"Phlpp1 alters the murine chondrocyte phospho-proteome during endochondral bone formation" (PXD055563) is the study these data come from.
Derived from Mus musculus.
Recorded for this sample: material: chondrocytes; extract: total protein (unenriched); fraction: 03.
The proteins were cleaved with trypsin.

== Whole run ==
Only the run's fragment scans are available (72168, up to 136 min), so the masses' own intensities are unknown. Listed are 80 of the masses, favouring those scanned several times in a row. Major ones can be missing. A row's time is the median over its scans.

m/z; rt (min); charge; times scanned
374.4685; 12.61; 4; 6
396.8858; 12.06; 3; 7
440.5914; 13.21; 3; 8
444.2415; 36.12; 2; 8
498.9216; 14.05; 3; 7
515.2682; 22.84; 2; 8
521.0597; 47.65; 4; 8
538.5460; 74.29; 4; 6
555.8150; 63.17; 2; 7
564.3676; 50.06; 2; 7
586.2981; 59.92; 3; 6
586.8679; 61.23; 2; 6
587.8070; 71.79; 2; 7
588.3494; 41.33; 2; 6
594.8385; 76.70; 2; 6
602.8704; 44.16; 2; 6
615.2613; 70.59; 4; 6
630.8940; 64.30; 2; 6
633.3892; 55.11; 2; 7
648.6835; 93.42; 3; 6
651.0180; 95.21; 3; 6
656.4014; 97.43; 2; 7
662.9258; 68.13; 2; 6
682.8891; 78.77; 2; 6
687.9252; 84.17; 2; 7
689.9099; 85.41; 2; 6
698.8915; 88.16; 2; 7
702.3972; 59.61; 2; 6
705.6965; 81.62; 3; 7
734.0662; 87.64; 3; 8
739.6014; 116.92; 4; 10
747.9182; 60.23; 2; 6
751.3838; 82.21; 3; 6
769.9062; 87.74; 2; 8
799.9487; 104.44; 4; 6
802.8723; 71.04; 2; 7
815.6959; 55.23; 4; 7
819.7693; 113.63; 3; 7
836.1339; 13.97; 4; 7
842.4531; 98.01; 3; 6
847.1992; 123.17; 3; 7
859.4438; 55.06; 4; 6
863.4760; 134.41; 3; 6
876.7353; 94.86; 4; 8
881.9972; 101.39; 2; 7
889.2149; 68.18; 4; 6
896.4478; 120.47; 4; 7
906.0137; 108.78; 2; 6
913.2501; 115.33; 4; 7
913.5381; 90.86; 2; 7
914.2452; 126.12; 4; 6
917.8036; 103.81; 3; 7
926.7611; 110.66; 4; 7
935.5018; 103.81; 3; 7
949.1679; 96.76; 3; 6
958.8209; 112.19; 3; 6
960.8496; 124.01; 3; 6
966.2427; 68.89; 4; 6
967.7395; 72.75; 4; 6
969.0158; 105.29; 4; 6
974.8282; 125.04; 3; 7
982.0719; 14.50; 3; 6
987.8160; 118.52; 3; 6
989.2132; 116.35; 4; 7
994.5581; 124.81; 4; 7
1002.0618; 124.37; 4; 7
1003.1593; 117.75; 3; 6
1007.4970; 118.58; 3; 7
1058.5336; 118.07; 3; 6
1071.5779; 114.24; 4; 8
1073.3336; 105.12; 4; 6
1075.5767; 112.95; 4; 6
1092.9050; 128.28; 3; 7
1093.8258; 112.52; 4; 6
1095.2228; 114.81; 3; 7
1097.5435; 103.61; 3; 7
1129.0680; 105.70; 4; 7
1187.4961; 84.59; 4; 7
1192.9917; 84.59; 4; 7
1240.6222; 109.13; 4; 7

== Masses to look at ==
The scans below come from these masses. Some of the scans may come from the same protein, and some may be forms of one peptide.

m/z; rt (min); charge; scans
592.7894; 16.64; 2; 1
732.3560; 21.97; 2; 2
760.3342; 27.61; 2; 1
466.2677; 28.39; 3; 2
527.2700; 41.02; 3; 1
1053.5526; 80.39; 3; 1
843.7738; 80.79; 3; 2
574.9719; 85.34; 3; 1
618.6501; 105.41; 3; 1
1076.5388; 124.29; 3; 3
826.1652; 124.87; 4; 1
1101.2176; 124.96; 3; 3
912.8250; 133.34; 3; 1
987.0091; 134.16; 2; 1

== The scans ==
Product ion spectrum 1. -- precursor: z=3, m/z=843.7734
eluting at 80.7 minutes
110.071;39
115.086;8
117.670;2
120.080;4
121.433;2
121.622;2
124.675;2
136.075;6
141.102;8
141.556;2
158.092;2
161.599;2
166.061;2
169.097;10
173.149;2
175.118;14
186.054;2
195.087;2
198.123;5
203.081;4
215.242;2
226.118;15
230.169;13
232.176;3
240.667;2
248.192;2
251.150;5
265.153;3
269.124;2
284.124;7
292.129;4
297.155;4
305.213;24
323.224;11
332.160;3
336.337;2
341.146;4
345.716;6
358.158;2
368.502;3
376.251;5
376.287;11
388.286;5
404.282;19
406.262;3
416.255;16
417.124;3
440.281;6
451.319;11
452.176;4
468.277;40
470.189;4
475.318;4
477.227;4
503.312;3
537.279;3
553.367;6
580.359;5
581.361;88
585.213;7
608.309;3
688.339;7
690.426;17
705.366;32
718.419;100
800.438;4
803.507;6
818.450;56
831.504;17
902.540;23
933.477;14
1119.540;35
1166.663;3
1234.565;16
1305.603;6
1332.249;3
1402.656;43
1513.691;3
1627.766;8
Matched peaks:
110.071  imm. H
136.075  imm. Y
141.102  int. AP-28
158.092  y1-17
169.097  int. AP
175.118  y1
198.123  int. PQ-28
226.118  int. PQ
251.150  int. LH
284.124  int. PAD
292.129  int. YQ
297.155  int. APQ
305.213  cleaved tag
332.160  int. PAY
341.146  int. PADG
358.158  int. EDL
416.255  b4(2+)
417.124  int. DGED
440.281  a1
468.277  b1
470.189  int. PADGE
537.279  y4
553.367  a2
581.361  b2
585.213  int. PADGED
608.309  y5
688.339  y6-17
690.426  a3
705.366  y6
718.419  b3
803.507  a4
818.450  y7
831.504  b4
902.540  b5
933.477  y8
1119.540  y10
1234.565  y11
1305.603  y12
1402.656  y13
1513.691  y14-17
1627.766  y15
Putative peptide: (tmtpro)-YLHLAPQPADGEDLPAYQAR (confidence 0.99)
Protein: E3 ubiquitin-protein ligase RNF31 (Rnf31, Q924T7)

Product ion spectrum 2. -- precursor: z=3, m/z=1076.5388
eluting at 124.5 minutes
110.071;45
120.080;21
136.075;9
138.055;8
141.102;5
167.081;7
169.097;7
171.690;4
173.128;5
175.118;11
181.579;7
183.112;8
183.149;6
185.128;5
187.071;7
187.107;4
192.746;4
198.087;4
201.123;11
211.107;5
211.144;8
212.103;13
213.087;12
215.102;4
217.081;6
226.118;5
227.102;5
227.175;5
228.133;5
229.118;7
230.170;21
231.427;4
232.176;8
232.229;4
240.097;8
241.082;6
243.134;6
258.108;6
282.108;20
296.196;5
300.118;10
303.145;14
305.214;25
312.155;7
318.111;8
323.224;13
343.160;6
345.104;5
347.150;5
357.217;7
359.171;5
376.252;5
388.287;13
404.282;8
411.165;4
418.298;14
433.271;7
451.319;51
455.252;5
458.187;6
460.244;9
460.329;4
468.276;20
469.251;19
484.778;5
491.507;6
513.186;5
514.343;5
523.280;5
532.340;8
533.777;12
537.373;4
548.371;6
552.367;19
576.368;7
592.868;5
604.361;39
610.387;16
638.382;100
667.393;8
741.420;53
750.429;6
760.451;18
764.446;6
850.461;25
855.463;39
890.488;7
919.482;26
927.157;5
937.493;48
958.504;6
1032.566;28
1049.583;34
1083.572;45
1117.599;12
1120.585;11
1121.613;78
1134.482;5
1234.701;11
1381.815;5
Matched peaks:
136.075  imm. Y
282.108  int. PDS-18
300.118  int. PDS
305.214  cleaved tag
318.111  int. EMG
451.319  y1
468.276  b1
552.367  y2
610.387  a3
638.382  b3
667.393  y3
750.429  y4-64
850.461  b5
919.482  b6-18
937.493  b6
1032.566  b7-18
1121.613  b8
1234.701  b9
Putative peptide: (tmtpro)-YGLPDSLAILSEMGEVTEGM(ox)M(ox)DTK(tmtpro) (confidence 0.45) or (tmtpro)-YGLPDSLAILSEM(ox)GEVTEGMM(ox)DTK(tmtpro) (confidence 0.25) or (tmtpro)-YGLPDSLAILSEM(ox)GEVTEGM(ox)MDTK(tmtpro) (confidence 0.20)
Protein: PAT complex subunit CCDC47 (Ccdc47, Q9D024)

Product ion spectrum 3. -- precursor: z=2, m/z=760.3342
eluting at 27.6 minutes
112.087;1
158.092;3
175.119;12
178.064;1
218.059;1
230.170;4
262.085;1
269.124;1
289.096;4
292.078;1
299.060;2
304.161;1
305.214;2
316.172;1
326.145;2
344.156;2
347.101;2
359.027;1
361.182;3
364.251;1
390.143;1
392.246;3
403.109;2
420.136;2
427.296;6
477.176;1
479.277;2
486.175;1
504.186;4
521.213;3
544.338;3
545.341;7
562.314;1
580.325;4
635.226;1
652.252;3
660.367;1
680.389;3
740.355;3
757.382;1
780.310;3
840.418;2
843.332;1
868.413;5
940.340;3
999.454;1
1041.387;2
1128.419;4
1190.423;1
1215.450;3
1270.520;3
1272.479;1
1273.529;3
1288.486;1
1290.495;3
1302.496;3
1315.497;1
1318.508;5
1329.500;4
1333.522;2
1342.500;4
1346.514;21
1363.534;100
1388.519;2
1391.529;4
Matched peaks:
112.087  imm. R-17
158.092  y1-17
175.119  y1
304.161  y2
305.214  cleaved tag
344.156  y3-17
347.101  int. C(cam)GE
361.182  y3
364.251  a1
390.143  int. TC(cam)Q
392.246  b1
420.136  int. C(cam)QM
477.176  int. STC(cam)Q
479.277  b2
504.186  y4-17
521.213  y4
562.314  b3-18
580.325  b3
635.226  y5-17
652.252  y5
740.355  b4
780.310  y6
840.418  a5
868.413  b5
940.340  y7
999.454  b6
1041.387  y8
1128.419  y9
Putative peptide: (tmtpro)-SSTC(cam)QMC(cam)GER (confidence 0.99)
Protein: Tetraspanin-31 (Tspan31, Q9CQ88)

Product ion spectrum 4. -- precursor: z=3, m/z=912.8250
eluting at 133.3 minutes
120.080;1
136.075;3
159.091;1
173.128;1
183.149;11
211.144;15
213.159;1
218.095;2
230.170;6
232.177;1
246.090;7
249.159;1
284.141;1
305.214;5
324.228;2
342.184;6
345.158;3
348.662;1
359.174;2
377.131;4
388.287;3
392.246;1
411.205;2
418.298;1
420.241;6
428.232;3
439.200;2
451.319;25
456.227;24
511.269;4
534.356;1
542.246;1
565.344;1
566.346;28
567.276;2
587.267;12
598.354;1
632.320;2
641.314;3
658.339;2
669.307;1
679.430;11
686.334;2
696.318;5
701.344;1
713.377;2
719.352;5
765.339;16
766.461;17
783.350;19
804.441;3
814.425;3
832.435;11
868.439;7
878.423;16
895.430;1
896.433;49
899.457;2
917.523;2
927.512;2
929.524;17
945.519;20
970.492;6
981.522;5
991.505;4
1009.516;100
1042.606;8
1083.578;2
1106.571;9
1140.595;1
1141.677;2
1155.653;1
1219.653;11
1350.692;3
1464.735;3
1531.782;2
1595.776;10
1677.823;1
Matched peaks:
136.075  imm. Y
183.149  int. LP-28
211.144  int. LP
213.159  int. VI
218.095  int. MN-28
246.090  int. MN
305.214  cleaved tag
324.228  int. LLP
342.184  int. PLM
345.158  int. NMV
359.174  int. LMN
377.131  int. MNM
392.246  a1
420.241  b1
451.319  y1
456.227  int. PLMN
566.346  y2
567.276  b2
587.267  int. PLMNM
632.320  b3-64
679.430  y3
686.334  int. PLMNMV
696.318  b3
719.352  b4-64
765.339  b4-18
766.461  y4
783.350  b4
832.435  b5-64
868.439  a5
878.423  b5-18
896.433  b5
929.524  y5
945.519  b6-64
981.522  a6
991.505  b6-18
1009.516  b6
1042.606  y6
1106.571  b7
1141.677  y7
1155.653  b8-64
1219.653  b8
1350.692  b9
1464.735  b10
1531.782  b11-64
1595.776  b11
1677.823  b12-17
Putative peptide: (tmtpro)-DM(ox)ESLLPLMNMVIYSIDK(tmtpro) (confidence 0.99)
Protein: PAT complex subunit CCDC47 (Ccdc47, Q9D024)

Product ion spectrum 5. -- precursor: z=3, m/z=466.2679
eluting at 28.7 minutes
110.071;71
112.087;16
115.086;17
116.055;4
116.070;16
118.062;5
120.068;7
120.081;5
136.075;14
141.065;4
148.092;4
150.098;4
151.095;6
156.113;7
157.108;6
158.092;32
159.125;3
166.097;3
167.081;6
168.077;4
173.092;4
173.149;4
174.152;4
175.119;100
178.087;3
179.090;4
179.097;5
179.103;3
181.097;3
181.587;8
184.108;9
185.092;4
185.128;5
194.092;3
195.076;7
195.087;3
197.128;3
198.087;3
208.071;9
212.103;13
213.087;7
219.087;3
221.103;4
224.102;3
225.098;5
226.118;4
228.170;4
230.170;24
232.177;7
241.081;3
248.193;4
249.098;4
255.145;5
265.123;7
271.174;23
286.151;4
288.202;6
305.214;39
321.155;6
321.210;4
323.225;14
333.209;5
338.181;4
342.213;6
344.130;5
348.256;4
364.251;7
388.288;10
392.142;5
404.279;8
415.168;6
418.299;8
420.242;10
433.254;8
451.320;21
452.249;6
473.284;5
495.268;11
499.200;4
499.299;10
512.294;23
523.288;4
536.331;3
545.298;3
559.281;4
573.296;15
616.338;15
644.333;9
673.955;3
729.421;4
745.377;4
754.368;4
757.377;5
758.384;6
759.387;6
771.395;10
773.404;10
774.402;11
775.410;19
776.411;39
Matched peaks: none made
Putative peptide: unknown

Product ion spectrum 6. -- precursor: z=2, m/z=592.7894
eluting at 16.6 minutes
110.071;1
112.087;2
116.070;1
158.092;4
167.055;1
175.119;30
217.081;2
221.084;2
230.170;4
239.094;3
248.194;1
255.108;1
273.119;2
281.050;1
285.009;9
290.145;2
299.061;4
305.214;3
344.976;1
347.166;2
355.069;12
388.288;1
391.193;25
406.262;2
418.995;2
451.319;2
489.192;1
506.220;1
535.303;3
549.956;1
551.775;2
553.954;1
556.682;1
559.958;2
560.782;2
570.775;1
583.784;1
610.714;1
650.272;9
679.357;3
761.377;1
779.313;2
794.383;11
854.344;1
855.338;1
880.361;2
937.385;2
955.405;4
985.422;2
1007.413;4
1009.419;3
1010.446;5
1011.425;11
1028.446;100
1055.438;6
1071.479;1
Matched peaks:
112.087  imm. R-17
158.092  y1-17
175.119  y1
273.119  y2-17
290.145  y2
305.214  cleaved tag
391.193  y3
406.262  b1
489.192  y4-17
506.220  y4
535.303  b2
583.784  prec-18(2+)
650.272  y6
679.357  b4
779.313  y7
794.383  b5
Putative peptide: (tmtpro)-TEGSDTDR (confidence 0.99)
Protein: Growth hormone receptor (Ghr, P16882)

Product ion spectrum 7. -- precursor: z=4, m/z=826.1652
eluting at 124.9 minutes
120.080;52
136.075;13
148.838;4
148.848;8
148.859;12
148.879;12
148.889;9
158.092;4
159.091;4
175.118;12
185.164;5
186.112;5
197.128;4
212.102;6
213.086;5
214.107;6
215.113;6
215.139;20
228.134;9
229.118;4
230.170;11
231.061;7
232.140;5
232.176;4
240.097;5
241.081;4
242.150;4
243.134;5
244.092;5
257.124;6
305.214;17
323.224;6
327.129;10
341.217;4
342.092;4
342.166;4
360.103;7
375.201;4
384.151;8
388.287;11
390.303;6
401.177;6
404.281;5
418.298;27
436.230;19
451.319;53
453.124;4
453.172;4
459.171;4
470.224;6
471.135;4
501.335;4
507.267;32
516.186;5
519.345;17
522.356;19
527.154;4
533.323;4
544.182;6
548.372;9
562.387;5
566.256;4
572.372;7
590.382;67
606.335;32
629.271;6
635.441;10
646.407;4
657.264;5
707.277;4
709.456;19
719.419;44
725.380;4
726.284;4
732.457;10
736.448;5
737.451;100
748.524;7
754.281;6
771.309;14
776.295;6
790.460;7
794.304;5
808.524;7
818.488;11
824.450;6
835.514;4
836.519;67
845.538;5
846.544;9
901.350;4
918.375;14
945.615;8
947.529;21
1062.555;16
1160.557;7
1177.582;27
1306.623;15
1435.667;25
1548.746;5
Matched peaks:
120.080  imm. F
158.092  y1-17
175.118  y1
197.128  int. VP
212.102  int. PN
215.113  y2-17
215.139  int. IE-28
228.134  int. LN
229.118  int. EV
231.061  int. N(deam)D
232.140  y2
243.134  int. IE
305.214  cleaved tag
327.129  int. PND
341.217  int. LVAG
342.092  int. EN(deam)D-18
360.103  int. EN(deam)D
375.201  int. LNF
384.151  int. PNDG
390.303  a1
418.298  b1
436.230  y4
459.171  int. N(deam)DEV
501.335  b2-18
507.267  y5
519.345  b2
544.182  int. PNDGC(cam)
562.387  a3
572.372  b3-18
590.382  b3
606.335  y6
657.264  int. PNDGC(cam)L
709.456  a4
719.419  y7
737.451  b4
808.524  a5
818.488  y8
836.519  b5
947.529  y9
1062.555  y10
1160.557  y11-17
1177.582  y11
1306.623  y12
1435.667  y13
1548.746  y14
Putative peptide: (tmtpro)-ITAFVPNDGC(cam)LNFIEEN(deam)DEVLVAGFGR (confidence 0.99)
Protein: Small ribosomal subunit protein uS12 (Rps23, P62267)

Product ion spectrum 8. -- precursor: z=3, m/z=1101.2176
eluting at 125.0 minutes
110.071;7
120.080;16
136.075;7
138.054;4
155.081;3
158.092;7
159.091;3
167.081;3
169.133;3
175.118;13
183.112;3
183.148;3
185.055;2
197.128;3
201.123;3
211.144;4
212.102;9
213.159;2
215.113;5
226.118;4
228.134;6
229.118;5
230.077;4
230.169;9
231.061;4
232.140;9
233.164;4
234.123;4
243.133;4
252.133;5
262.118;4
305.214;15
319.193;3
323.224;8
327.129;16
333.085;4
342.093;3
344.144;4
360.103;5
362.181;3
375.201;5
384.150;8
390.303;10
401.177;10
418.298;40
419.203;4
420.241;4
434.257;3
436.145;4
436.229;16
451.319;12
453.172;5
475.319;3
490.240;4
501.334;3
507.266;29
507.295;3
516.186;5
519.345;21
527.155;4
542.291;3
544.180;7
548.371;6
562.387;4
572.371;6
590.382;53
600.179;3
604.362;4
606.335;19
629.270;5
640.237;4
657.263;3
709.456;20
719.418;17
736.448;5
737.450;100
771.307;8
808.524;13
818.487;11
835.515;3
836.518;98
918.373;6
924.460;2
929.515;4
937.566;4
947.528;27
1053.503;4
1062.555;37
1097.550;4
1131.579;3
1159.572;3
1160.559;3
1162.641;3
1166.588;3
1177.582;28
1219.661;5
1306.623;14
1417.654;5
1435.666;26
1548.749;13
Same neutral mass as scan 7, in a different charge state and at about the same time. The peaks in common include that scan's y7, y8, y9, y10, y11, y12, y13 and y14.
Matched peaks:
120.080  imm. F
158.092  y1-17
169.133  int. VP-28
175.118  y1
197.128  int. VP
201.123  int. EV-28
212.102  int. PN
213.159  int. VL
215.113  y2-17
228.134  int. LN
229.118  int. EV
230.077  int. ND
231.061  int. N(deam)D
232.140  y2
234.123  int. NF-28
243.133  int. IE
262.118  int. NF
305.214  cleaved tag
327.129  int. PND
333.085  int. DGC(cam)
342.093  int. EN(deam)D-18
344.144  int. DEV
360.103  int. EN(deam)D
362.181  y3-17
375.201  int. LNF
384.150  int. PNDG
390.303  a1
418.298  b1
419.203  y4-17
436.229  y4
490.240  y5-17
501.334  b2-18
507.266  y5
519.345  b2
544.180  int. PNDGC(cam)
562.387  a3
572.371  b3-18
590.382  b3
606.335  y6
657.263  int. PNDGC(cam)L
709.456  a4
719.418  y7
737.450  b4
808.524  a5
818.487  y8
836.518  b5
929.515  y9-18
947.528  y9
1062.555  y10
1159.572  y11-18
1160.559  y11-17
1162.641  b8
1177.582  y11
1219.661  b9
1306.623  y12
1417.654  y13-18
1435.666  y13
1548.749  y14
Putative peptide: (tmtpro)-ITAFVPNDGC(cam)LNFIEEN(deam)DEVLVAGFGR (confidence 0.99)
Protein: Small ribosomal subunit protein uS12 (Rps23, P62267)

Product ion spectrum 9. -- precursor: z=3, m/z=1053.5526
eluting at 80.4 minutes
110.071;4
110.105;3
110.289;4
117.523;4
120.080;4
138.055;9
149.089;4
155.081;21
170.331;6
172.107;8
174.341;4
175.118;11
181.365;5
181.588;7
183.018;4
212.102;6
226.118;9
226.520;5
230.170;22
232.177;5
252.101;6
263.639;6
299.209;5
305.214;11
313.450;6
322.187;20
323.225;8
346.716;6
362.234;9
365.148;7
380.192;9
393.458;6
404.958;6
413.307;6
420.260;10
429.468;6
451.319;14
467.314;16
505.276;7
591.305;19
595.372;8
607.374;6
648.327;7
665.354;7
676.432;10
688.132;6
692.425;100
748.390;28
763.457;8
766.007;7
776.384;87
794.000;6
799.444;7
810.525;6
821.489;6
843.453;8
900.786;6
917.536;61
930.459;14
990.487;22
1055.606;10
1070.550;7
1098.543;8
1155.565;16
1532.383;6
Matched peaks: none made
Putative peptide: unknown

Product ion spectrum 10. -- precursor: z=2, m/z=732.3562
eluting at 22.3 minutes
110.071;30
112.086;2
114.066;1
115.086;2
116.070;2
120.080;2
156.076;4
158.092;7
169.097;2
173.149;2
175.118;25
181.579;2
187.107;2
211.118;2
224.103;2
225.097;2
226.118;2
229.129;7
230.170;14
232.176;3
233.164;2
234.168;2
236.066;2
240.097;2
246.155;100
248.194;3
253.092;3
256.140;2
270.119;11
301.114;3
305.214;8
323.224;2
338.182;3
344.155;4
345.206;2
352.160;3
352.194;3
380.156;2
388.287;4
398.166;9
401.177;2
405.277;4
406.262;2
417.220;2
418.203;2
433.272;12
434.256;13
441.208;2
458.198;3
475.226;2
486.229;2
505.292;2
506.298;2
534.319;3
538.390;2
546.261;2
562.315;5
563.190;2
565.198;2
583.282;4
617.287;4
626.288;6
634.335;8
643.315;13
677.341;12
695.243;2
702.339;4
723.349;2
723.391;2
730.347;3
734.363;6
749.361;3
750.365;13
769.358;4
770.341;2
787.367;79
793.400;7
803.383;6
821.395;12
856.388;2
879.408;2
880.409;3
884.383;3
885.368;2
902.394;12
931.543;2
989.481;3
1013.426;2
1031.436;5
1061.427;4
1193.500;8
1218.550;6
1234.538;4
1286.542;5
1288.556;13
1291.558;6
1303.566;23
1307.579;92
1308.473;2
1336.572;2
Matched peaks:
112.086  imm. R-17
158.092  y1-17
169.097  int. PA
175.118  y1
226.118  int. PAG
229.129  y2-17
246.155  y2
301.114  int. AGGD
305.214  cleaved tag
344.155  y3-17
398.166  int. PAGGD
401.177  y4-17
405.277  a1
418.203  y4
433.272  b1
458.198  y5-17
475.226  y5
534.319  a2
546.261  y6
562.315  b2
626.288  y7-17
643.315  y7
677.341  b3
723.349  prec-18(2+)
730.347  y8
734.363  b4
769.358  y9-18
770.341  y9-17
787.367  y9
793.400  a5
803.383  b5-18
821.395  b5
884.383  y10-18
885.368  y10-17
902.394  y10
989.481  b7
1013.426  y11-18
1031.436  y11
1218.550  b10
Putative peptide: (tmtpro)-QEN(deam)GSPAGGDAR (confidence 0.99)
Protein: Acyl-CoA:lysophosphatidylglycerol acyltransferase 1 (Lpgat1, Q91YX5)

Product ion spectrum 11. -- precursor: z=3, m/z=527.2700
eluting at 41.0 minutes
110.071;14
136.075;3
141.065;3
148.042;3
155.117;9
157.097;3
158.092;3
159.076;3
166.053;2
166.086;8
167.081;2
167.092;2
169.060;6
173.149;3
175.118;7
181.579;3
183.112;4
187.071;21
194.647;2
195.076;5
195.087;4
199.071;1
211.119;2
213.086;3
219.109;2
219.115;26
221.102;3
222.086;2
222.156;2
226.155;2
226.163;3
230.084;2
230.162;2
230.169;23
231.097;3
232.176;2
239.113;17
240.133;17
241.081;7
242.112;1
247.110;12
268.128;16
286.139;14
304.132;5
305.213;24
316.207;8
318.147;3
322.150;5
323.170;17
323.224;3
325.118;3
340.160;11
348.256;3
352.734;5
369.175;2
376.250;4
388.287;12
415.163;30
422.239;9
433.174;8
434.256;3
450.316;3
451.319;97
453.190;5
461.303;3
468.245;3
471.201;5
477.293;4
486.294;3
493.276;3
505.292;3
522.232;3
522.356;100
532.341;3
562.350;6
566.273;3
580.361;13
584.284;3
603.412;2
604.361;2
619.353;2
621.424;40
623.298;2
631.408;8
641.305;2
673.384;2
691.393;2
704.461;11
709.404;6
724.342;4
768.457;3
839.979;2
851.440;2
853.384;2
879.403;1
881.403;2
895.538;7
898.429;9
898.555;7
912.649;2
Matched peaks:
110.071  imm. H
211.119  a2
221.102  b2-18
226.163  y1(2+)
239.113  b2
305.213  cleaved tag
322.150  b3-18
340.160  b3
451.319  y1
453.190  b4-18
471.201  b4
562.350  y2-18
566.273  b5-18
580.361  y2
584.284  b5
623.298  b6-18
641.305  b6
691.393  y3-18
709.404  y3
724.342  b7-18
853.384  b8-18
Putative peptide: THTMLGTEEEK(tmtpro) (confidence 0.99)
Protein: WASH complex subunit 1 (Washc1, Q8VDD8)

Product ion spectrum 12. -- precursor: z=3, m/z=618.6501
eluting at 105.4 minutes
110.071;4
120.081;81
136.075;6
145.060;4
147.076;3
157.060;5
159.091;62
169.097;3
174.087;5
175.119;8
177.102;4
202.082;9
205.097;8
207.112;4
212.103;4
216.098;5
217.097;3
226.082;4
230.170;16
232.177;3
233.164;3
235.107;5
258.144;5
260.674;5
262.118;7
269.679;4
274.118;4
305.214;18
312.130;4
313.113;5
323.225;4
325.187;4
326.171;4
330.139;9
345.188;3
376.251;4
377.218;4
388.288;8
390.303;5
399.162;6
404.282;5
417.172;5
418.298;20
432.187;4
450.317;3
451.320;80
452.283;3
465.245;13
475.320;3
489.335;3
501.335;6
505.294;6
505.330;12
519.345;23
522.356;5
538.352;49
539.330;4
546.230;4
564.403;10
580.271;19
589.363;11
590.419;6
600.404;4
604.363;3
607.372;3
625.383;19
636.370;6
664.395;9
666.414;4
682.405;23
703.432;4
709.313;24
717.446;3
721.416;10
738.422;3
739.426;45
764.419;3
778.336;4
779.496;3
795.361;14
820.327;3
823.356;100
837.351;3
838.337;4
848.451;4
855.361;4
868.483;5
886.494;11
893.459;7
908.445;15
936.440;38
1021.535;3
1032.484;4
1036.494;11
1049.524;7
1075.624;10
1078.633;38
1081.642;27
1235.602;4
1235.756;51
Matched peaks:
120.081  imm. F
174.087  a2
202.082  b2
258.144  int. SGL
260.674  y2-18(2+)
262.118  int. FGG
269.679  y2(2+)
305.214  cleaved tag
312.130  b3-18
313.113  b3-17
330.139  b3
399.162  b4-18
417.172  b4
451.320  y1
538.352  y2
546.230  b5-18
607.372  y3-18
625.383  y3
664.395  y4-18
682.405  y4
721.416  y5-18
739.426  y5
837.351  b8-18
838.337  b8-17
855.361  b8
868.483  y6-18
886.494  y6
Putative peptide: NSQSFFSGLFGGSSK(tmtpro) (confidence 0.99)
Protein: Alpha-soluble NSF attachment protein (Napa, Q9DB05)

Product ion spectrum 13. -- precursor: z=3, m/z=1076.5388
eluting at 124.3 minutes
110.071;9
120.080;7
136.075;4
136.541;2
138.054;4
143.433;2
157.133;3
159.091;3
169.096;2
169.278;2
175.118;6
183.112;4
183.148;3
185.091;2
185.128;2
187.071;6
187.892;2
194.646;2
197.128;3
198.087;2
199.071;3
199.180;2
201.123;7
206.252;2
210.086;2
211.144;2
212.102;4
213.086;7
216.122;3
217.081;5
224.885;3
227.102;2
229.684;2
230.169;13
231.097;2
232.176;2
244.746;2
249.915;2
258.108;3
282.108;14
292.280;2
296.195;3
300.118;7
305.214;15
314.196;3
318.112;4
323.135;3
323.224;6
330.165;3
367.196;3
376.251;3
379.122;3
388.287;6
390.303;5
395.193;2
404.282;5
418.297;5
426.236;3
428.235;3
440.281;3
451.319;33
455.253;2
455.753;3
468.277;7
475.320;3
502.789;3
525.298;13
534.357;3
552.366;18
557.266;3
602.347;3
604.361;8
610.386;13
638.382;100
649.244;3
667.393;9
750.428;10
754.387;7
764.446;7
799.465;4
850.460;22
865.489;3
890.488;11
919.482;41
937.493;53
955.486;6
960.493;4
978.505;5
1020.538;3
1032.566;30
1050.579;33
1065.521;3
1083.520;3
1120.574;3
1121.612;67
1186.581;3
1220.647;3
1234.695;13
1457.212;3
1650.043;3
Matched peaks:
136.075  imm. Y
157.133  int. LA-28
183.112  int. SL-18
183.148  int. LP-28
185.091  int. PD-28
185.128  int. LA
187.071  int. GE
199.071  int. SE-18
201.123  int. SL
211.144  int. LP
213.086  int. PD
217.081  int. SE
231.097  int. TE
282.108  int. PDS-18
300.118  int. PDS
305.214  cleaved tag
318.112  int. EMG
330.165  int. LSE
440.281  a1
451.319  y1
468.277  b1
525.298  b2
534.357  y2-18
552.366  y2
610.386  a3
638.382  b3
667.393  y3
750.428  y4-64
850.460  b5
919.482  b6-18
937.493  b6
1032.566  b7-18
1050.579  b7
1121.612  b8
1234.695  b9
Putative peptide: (tmtpro)-YGLPDSLAILSEMGEVTEGM(ox)M(ox)DTK(tmtpro) (confidence 0.35) or (tmtpro)-YGLPDSLAILSEM(ox)GEVTEGM(ox)MDTK(tmtpro) (confidence 0.25) or (tmtpro)-YGLPDSLAILSEM(ox)GEVTEGMM(ox)DTK(tmtpro) (confidence 0.25)
Protein: PAT complex subunit CCDC47 (Ccdc47, Q9D024)

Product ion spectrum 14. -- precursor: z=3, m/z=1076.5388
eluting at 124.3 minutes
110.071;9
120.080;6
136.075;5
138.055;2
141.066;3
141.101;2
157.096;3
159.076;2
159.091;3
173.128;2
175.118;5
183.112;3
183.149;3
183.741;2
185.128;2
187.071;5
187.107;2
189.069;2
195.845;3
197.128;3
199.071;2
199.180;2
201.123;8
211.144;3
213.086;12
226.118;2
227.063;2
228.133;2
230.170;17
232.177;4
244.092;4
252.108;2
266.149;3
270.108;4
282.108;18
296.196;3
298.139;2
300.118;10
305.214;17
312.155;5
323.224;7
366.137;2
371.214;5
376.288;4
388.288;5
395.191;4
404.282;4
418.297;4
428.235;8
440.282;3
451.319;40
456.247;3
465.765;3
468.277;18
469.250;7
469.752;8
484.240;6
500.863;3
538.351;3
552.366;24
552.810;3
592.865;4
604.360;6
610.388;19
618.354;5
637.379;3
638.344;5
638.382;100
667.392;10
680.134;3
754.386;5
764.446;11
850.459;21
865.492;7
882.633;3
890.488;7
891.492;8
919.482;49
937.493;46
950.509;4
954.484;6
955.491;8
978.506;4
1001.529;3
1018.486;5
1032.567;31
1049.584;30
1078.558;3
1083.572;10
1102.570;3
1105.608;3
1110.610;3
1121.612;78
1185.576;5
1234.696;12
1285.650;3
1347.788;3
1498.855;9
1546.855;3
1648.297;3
Matched peaks:
136.075  imm. Y
159.076  int. GE-28
173.128  int. SL-28
183.112  int. SL-18
183.149  int. LP-28
185.128  int. LA
187.071  int. GE
189.069  int. MG
201.123  int. SL
211.144  int. LP
213.086  int. PD
282.108  int. PDS-18
300.118  int. PDS
305.214  cleaved tag
440.282  a1
451.319  y1
468.277  b1
484.240  int. PDSLA
552.366  y2
610.388  a3
638.382  b3
667.392  y3
850.459  b5
919.482  b6-18
937.493  b6
954.484  y6-64
1018.486  y6
1032.567  b7-18
1121.612  b8
1234.696  b9
1347.788  b10
Putative peptide: (tmtpro)-YGLPDSLAILSEMGEVTEGM(ox)M(ox)DTK(tmtpro) (confidence 0.90)
Protein: PAT complex subunit CCDC47 (Ccdc47, Q9D024)

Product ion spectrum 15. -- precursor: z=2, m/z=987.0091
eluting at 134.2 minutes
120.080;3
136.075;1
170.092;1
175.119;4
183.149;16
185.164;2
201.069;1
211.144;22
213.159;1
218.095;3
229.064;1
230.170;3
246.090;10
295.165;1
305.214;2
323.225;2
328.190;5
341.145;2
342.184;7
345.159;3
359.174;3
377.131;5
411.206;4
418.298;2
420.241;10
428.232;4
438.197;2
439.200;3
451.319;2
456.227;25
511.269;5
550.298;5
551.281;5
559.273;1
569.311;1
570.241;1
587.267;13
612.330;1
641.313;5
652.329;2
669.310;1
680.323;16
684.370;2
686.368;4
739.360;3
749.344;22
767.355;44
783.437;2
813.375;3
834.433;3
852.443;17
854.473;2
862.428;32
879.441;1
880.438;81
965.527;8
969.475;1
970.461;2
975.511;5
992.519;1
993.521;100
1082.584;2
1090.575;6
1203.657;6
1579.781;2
Matched peaks:
136.075  imm. Y
183.149  int. LP-28
185.164  int. VI-28
211.144  int. LP
213.159  int. VI
218.095  int. MN-28
246.090  int. MN
295.165  y2
305.214  cleaved tag
342.184  int. PLM
345.159  int. NMV
359.174  int. LMN
377.131  int. MNM
420.241  b1
456.227  int. PLMN
551.281  b2
587.267  int. PLMNM
652.329  a3
680.323  b3
739.360  a4
749.344  b4-18
767.355  b4
852.443  a5
862.428  b5-18
880.438  b5
965.527  a6
975.511  b6-18
993.521  b6
1090.575  b7
1203.657  b8
1579.781  b11
Putative peptide: (tmtpro)-DMESLLPLMNMVIY (confidence 0.99)
Protein: PAT complex subunit CCDC47 (Ccdc47, Q9D024)

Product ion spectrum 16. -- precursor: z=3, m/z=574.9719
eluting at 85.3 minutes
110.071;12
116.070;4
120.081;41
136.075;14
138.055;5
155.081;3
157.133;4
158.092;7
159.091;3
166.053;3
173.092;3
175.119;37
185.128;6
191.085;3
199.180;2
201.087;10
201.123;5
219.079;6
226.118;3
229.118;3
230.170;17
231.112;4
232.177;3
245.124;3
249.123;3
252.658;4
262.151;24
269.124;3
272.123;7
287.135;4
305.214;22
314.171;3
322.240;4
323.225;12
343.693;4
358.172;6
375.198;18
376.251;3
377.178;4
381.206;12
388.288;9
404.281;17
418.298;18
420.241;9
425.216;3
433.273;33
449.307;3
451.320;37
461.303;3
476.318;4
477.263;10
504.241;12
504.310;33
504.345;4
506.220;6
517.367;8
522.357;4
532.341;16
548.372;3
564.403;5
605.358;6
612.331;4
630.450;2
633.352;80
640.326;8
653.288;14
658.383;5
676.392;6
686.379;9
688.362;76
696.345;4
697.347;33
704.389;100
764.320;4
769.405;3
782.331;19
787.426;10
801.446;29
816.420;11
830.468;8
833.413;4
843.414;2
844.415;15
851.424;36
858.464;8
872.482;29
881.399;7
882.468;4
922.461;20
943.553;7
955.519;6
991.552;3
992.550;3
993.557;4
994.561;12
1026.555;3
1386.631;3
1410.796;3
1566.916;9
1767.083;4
Matched peaks:
157.133  int. AL-28
158.092  y1-17
173.092  int. AE-28
175.119  y1
185.128  int. AL
191.085  int. AM(ox)-28
201.087  int. AE
219.079  int. AM(ox)
272.123  int. AEA
287.135  y2-17
305.214  cleaved tag
314.171  int. LAE
358.172  y3-17
375.198  y3
433.273  b1
476.318  a2
504.241  y4
504.310  b2
605.358  a3
633.352  b3
676.392  a4
686.379  b4-18
688.362  y6
704.389  b4
787.426  b5-64
801.446  y7
833.413  b5-18
851.424  b5
858.464  b6-64
872.482  y8
922.461  b6
955.519  y9-64
1026.555  y10-64
Putative peptide: (tmtpro)-QAEAM(ox)ALLAEAER (confidence 0.99)
Protein: Alpha-soluble NSF attachment protein (Napa, Q9DB05)

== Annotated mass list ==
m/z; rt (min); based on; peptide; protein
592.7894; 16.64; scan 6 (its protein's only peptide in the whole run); (tmtpro)-TEGSDTDR; Ghr (rests on one peptide)
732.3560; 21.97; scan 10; (tmtpro)-QEN(deam)GSPAGGDAR; Lpgat1
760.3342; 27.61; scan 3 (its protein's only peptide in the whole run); (tmtpro)-SSTC(cam)QMC(cam)GER; Tspan31 (rests on one peptide)
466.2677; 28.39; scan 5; unknown; -
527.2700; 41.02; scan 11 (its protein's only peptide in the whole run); THTMLGTEEEK(tmtpro); Washc1 (rests on one peptide)
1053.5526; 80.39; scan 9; unknown; -
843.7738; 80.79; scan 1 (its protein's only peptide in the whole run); (tmtpro)-YLHLAPQPADGEDLPAYQAR; Rnf31 (rests on one peptide)
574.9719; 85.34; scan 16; (tmtpro)-QAEAM(ox)ALLAEAER; Napa
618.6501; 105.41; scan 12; NSQSFFSGLFGGSSK(tmtpro); Napa
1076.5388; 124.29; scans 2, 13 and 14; (tmtpro)-YGLPDSLAILSEMGEVTEGM(ox)M(ox)DTK(tmtpro); Ccdc47
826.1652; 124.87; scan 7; (tmtpro)-ITAFVPNDGC(cam)LNFIEEN(deam)DEVLVAGFGR; Rps23
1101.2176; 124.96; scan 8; (tmtpro)-ITAFVPNDGC(cam)LNFIEEN(deam)DEVLVAGFGR; Rps23
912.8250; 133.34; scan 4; (tmtpro)-DM(ox)ESLLPLMNMVIYSIDK(tmtpro); Ccdc47
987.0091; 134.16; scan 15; (tmtpro)-DMESLLPLMNMVIY; Ccdc47

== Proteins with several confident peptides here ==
- Scans 2, 4, 13, 14 and 15: 3 peptides of PAT complex subunit CCDC47 (Ccdc47, Q9D024). These scans cover residues 293-316 and 375-392 of its 483 residues.
- Scans 12 and 16: 2 peptides of Alpha-soluble NSF attachment protein (Napa, Q9DB05). These scans cover residues 7-19 and 23-37 of its 295 residues.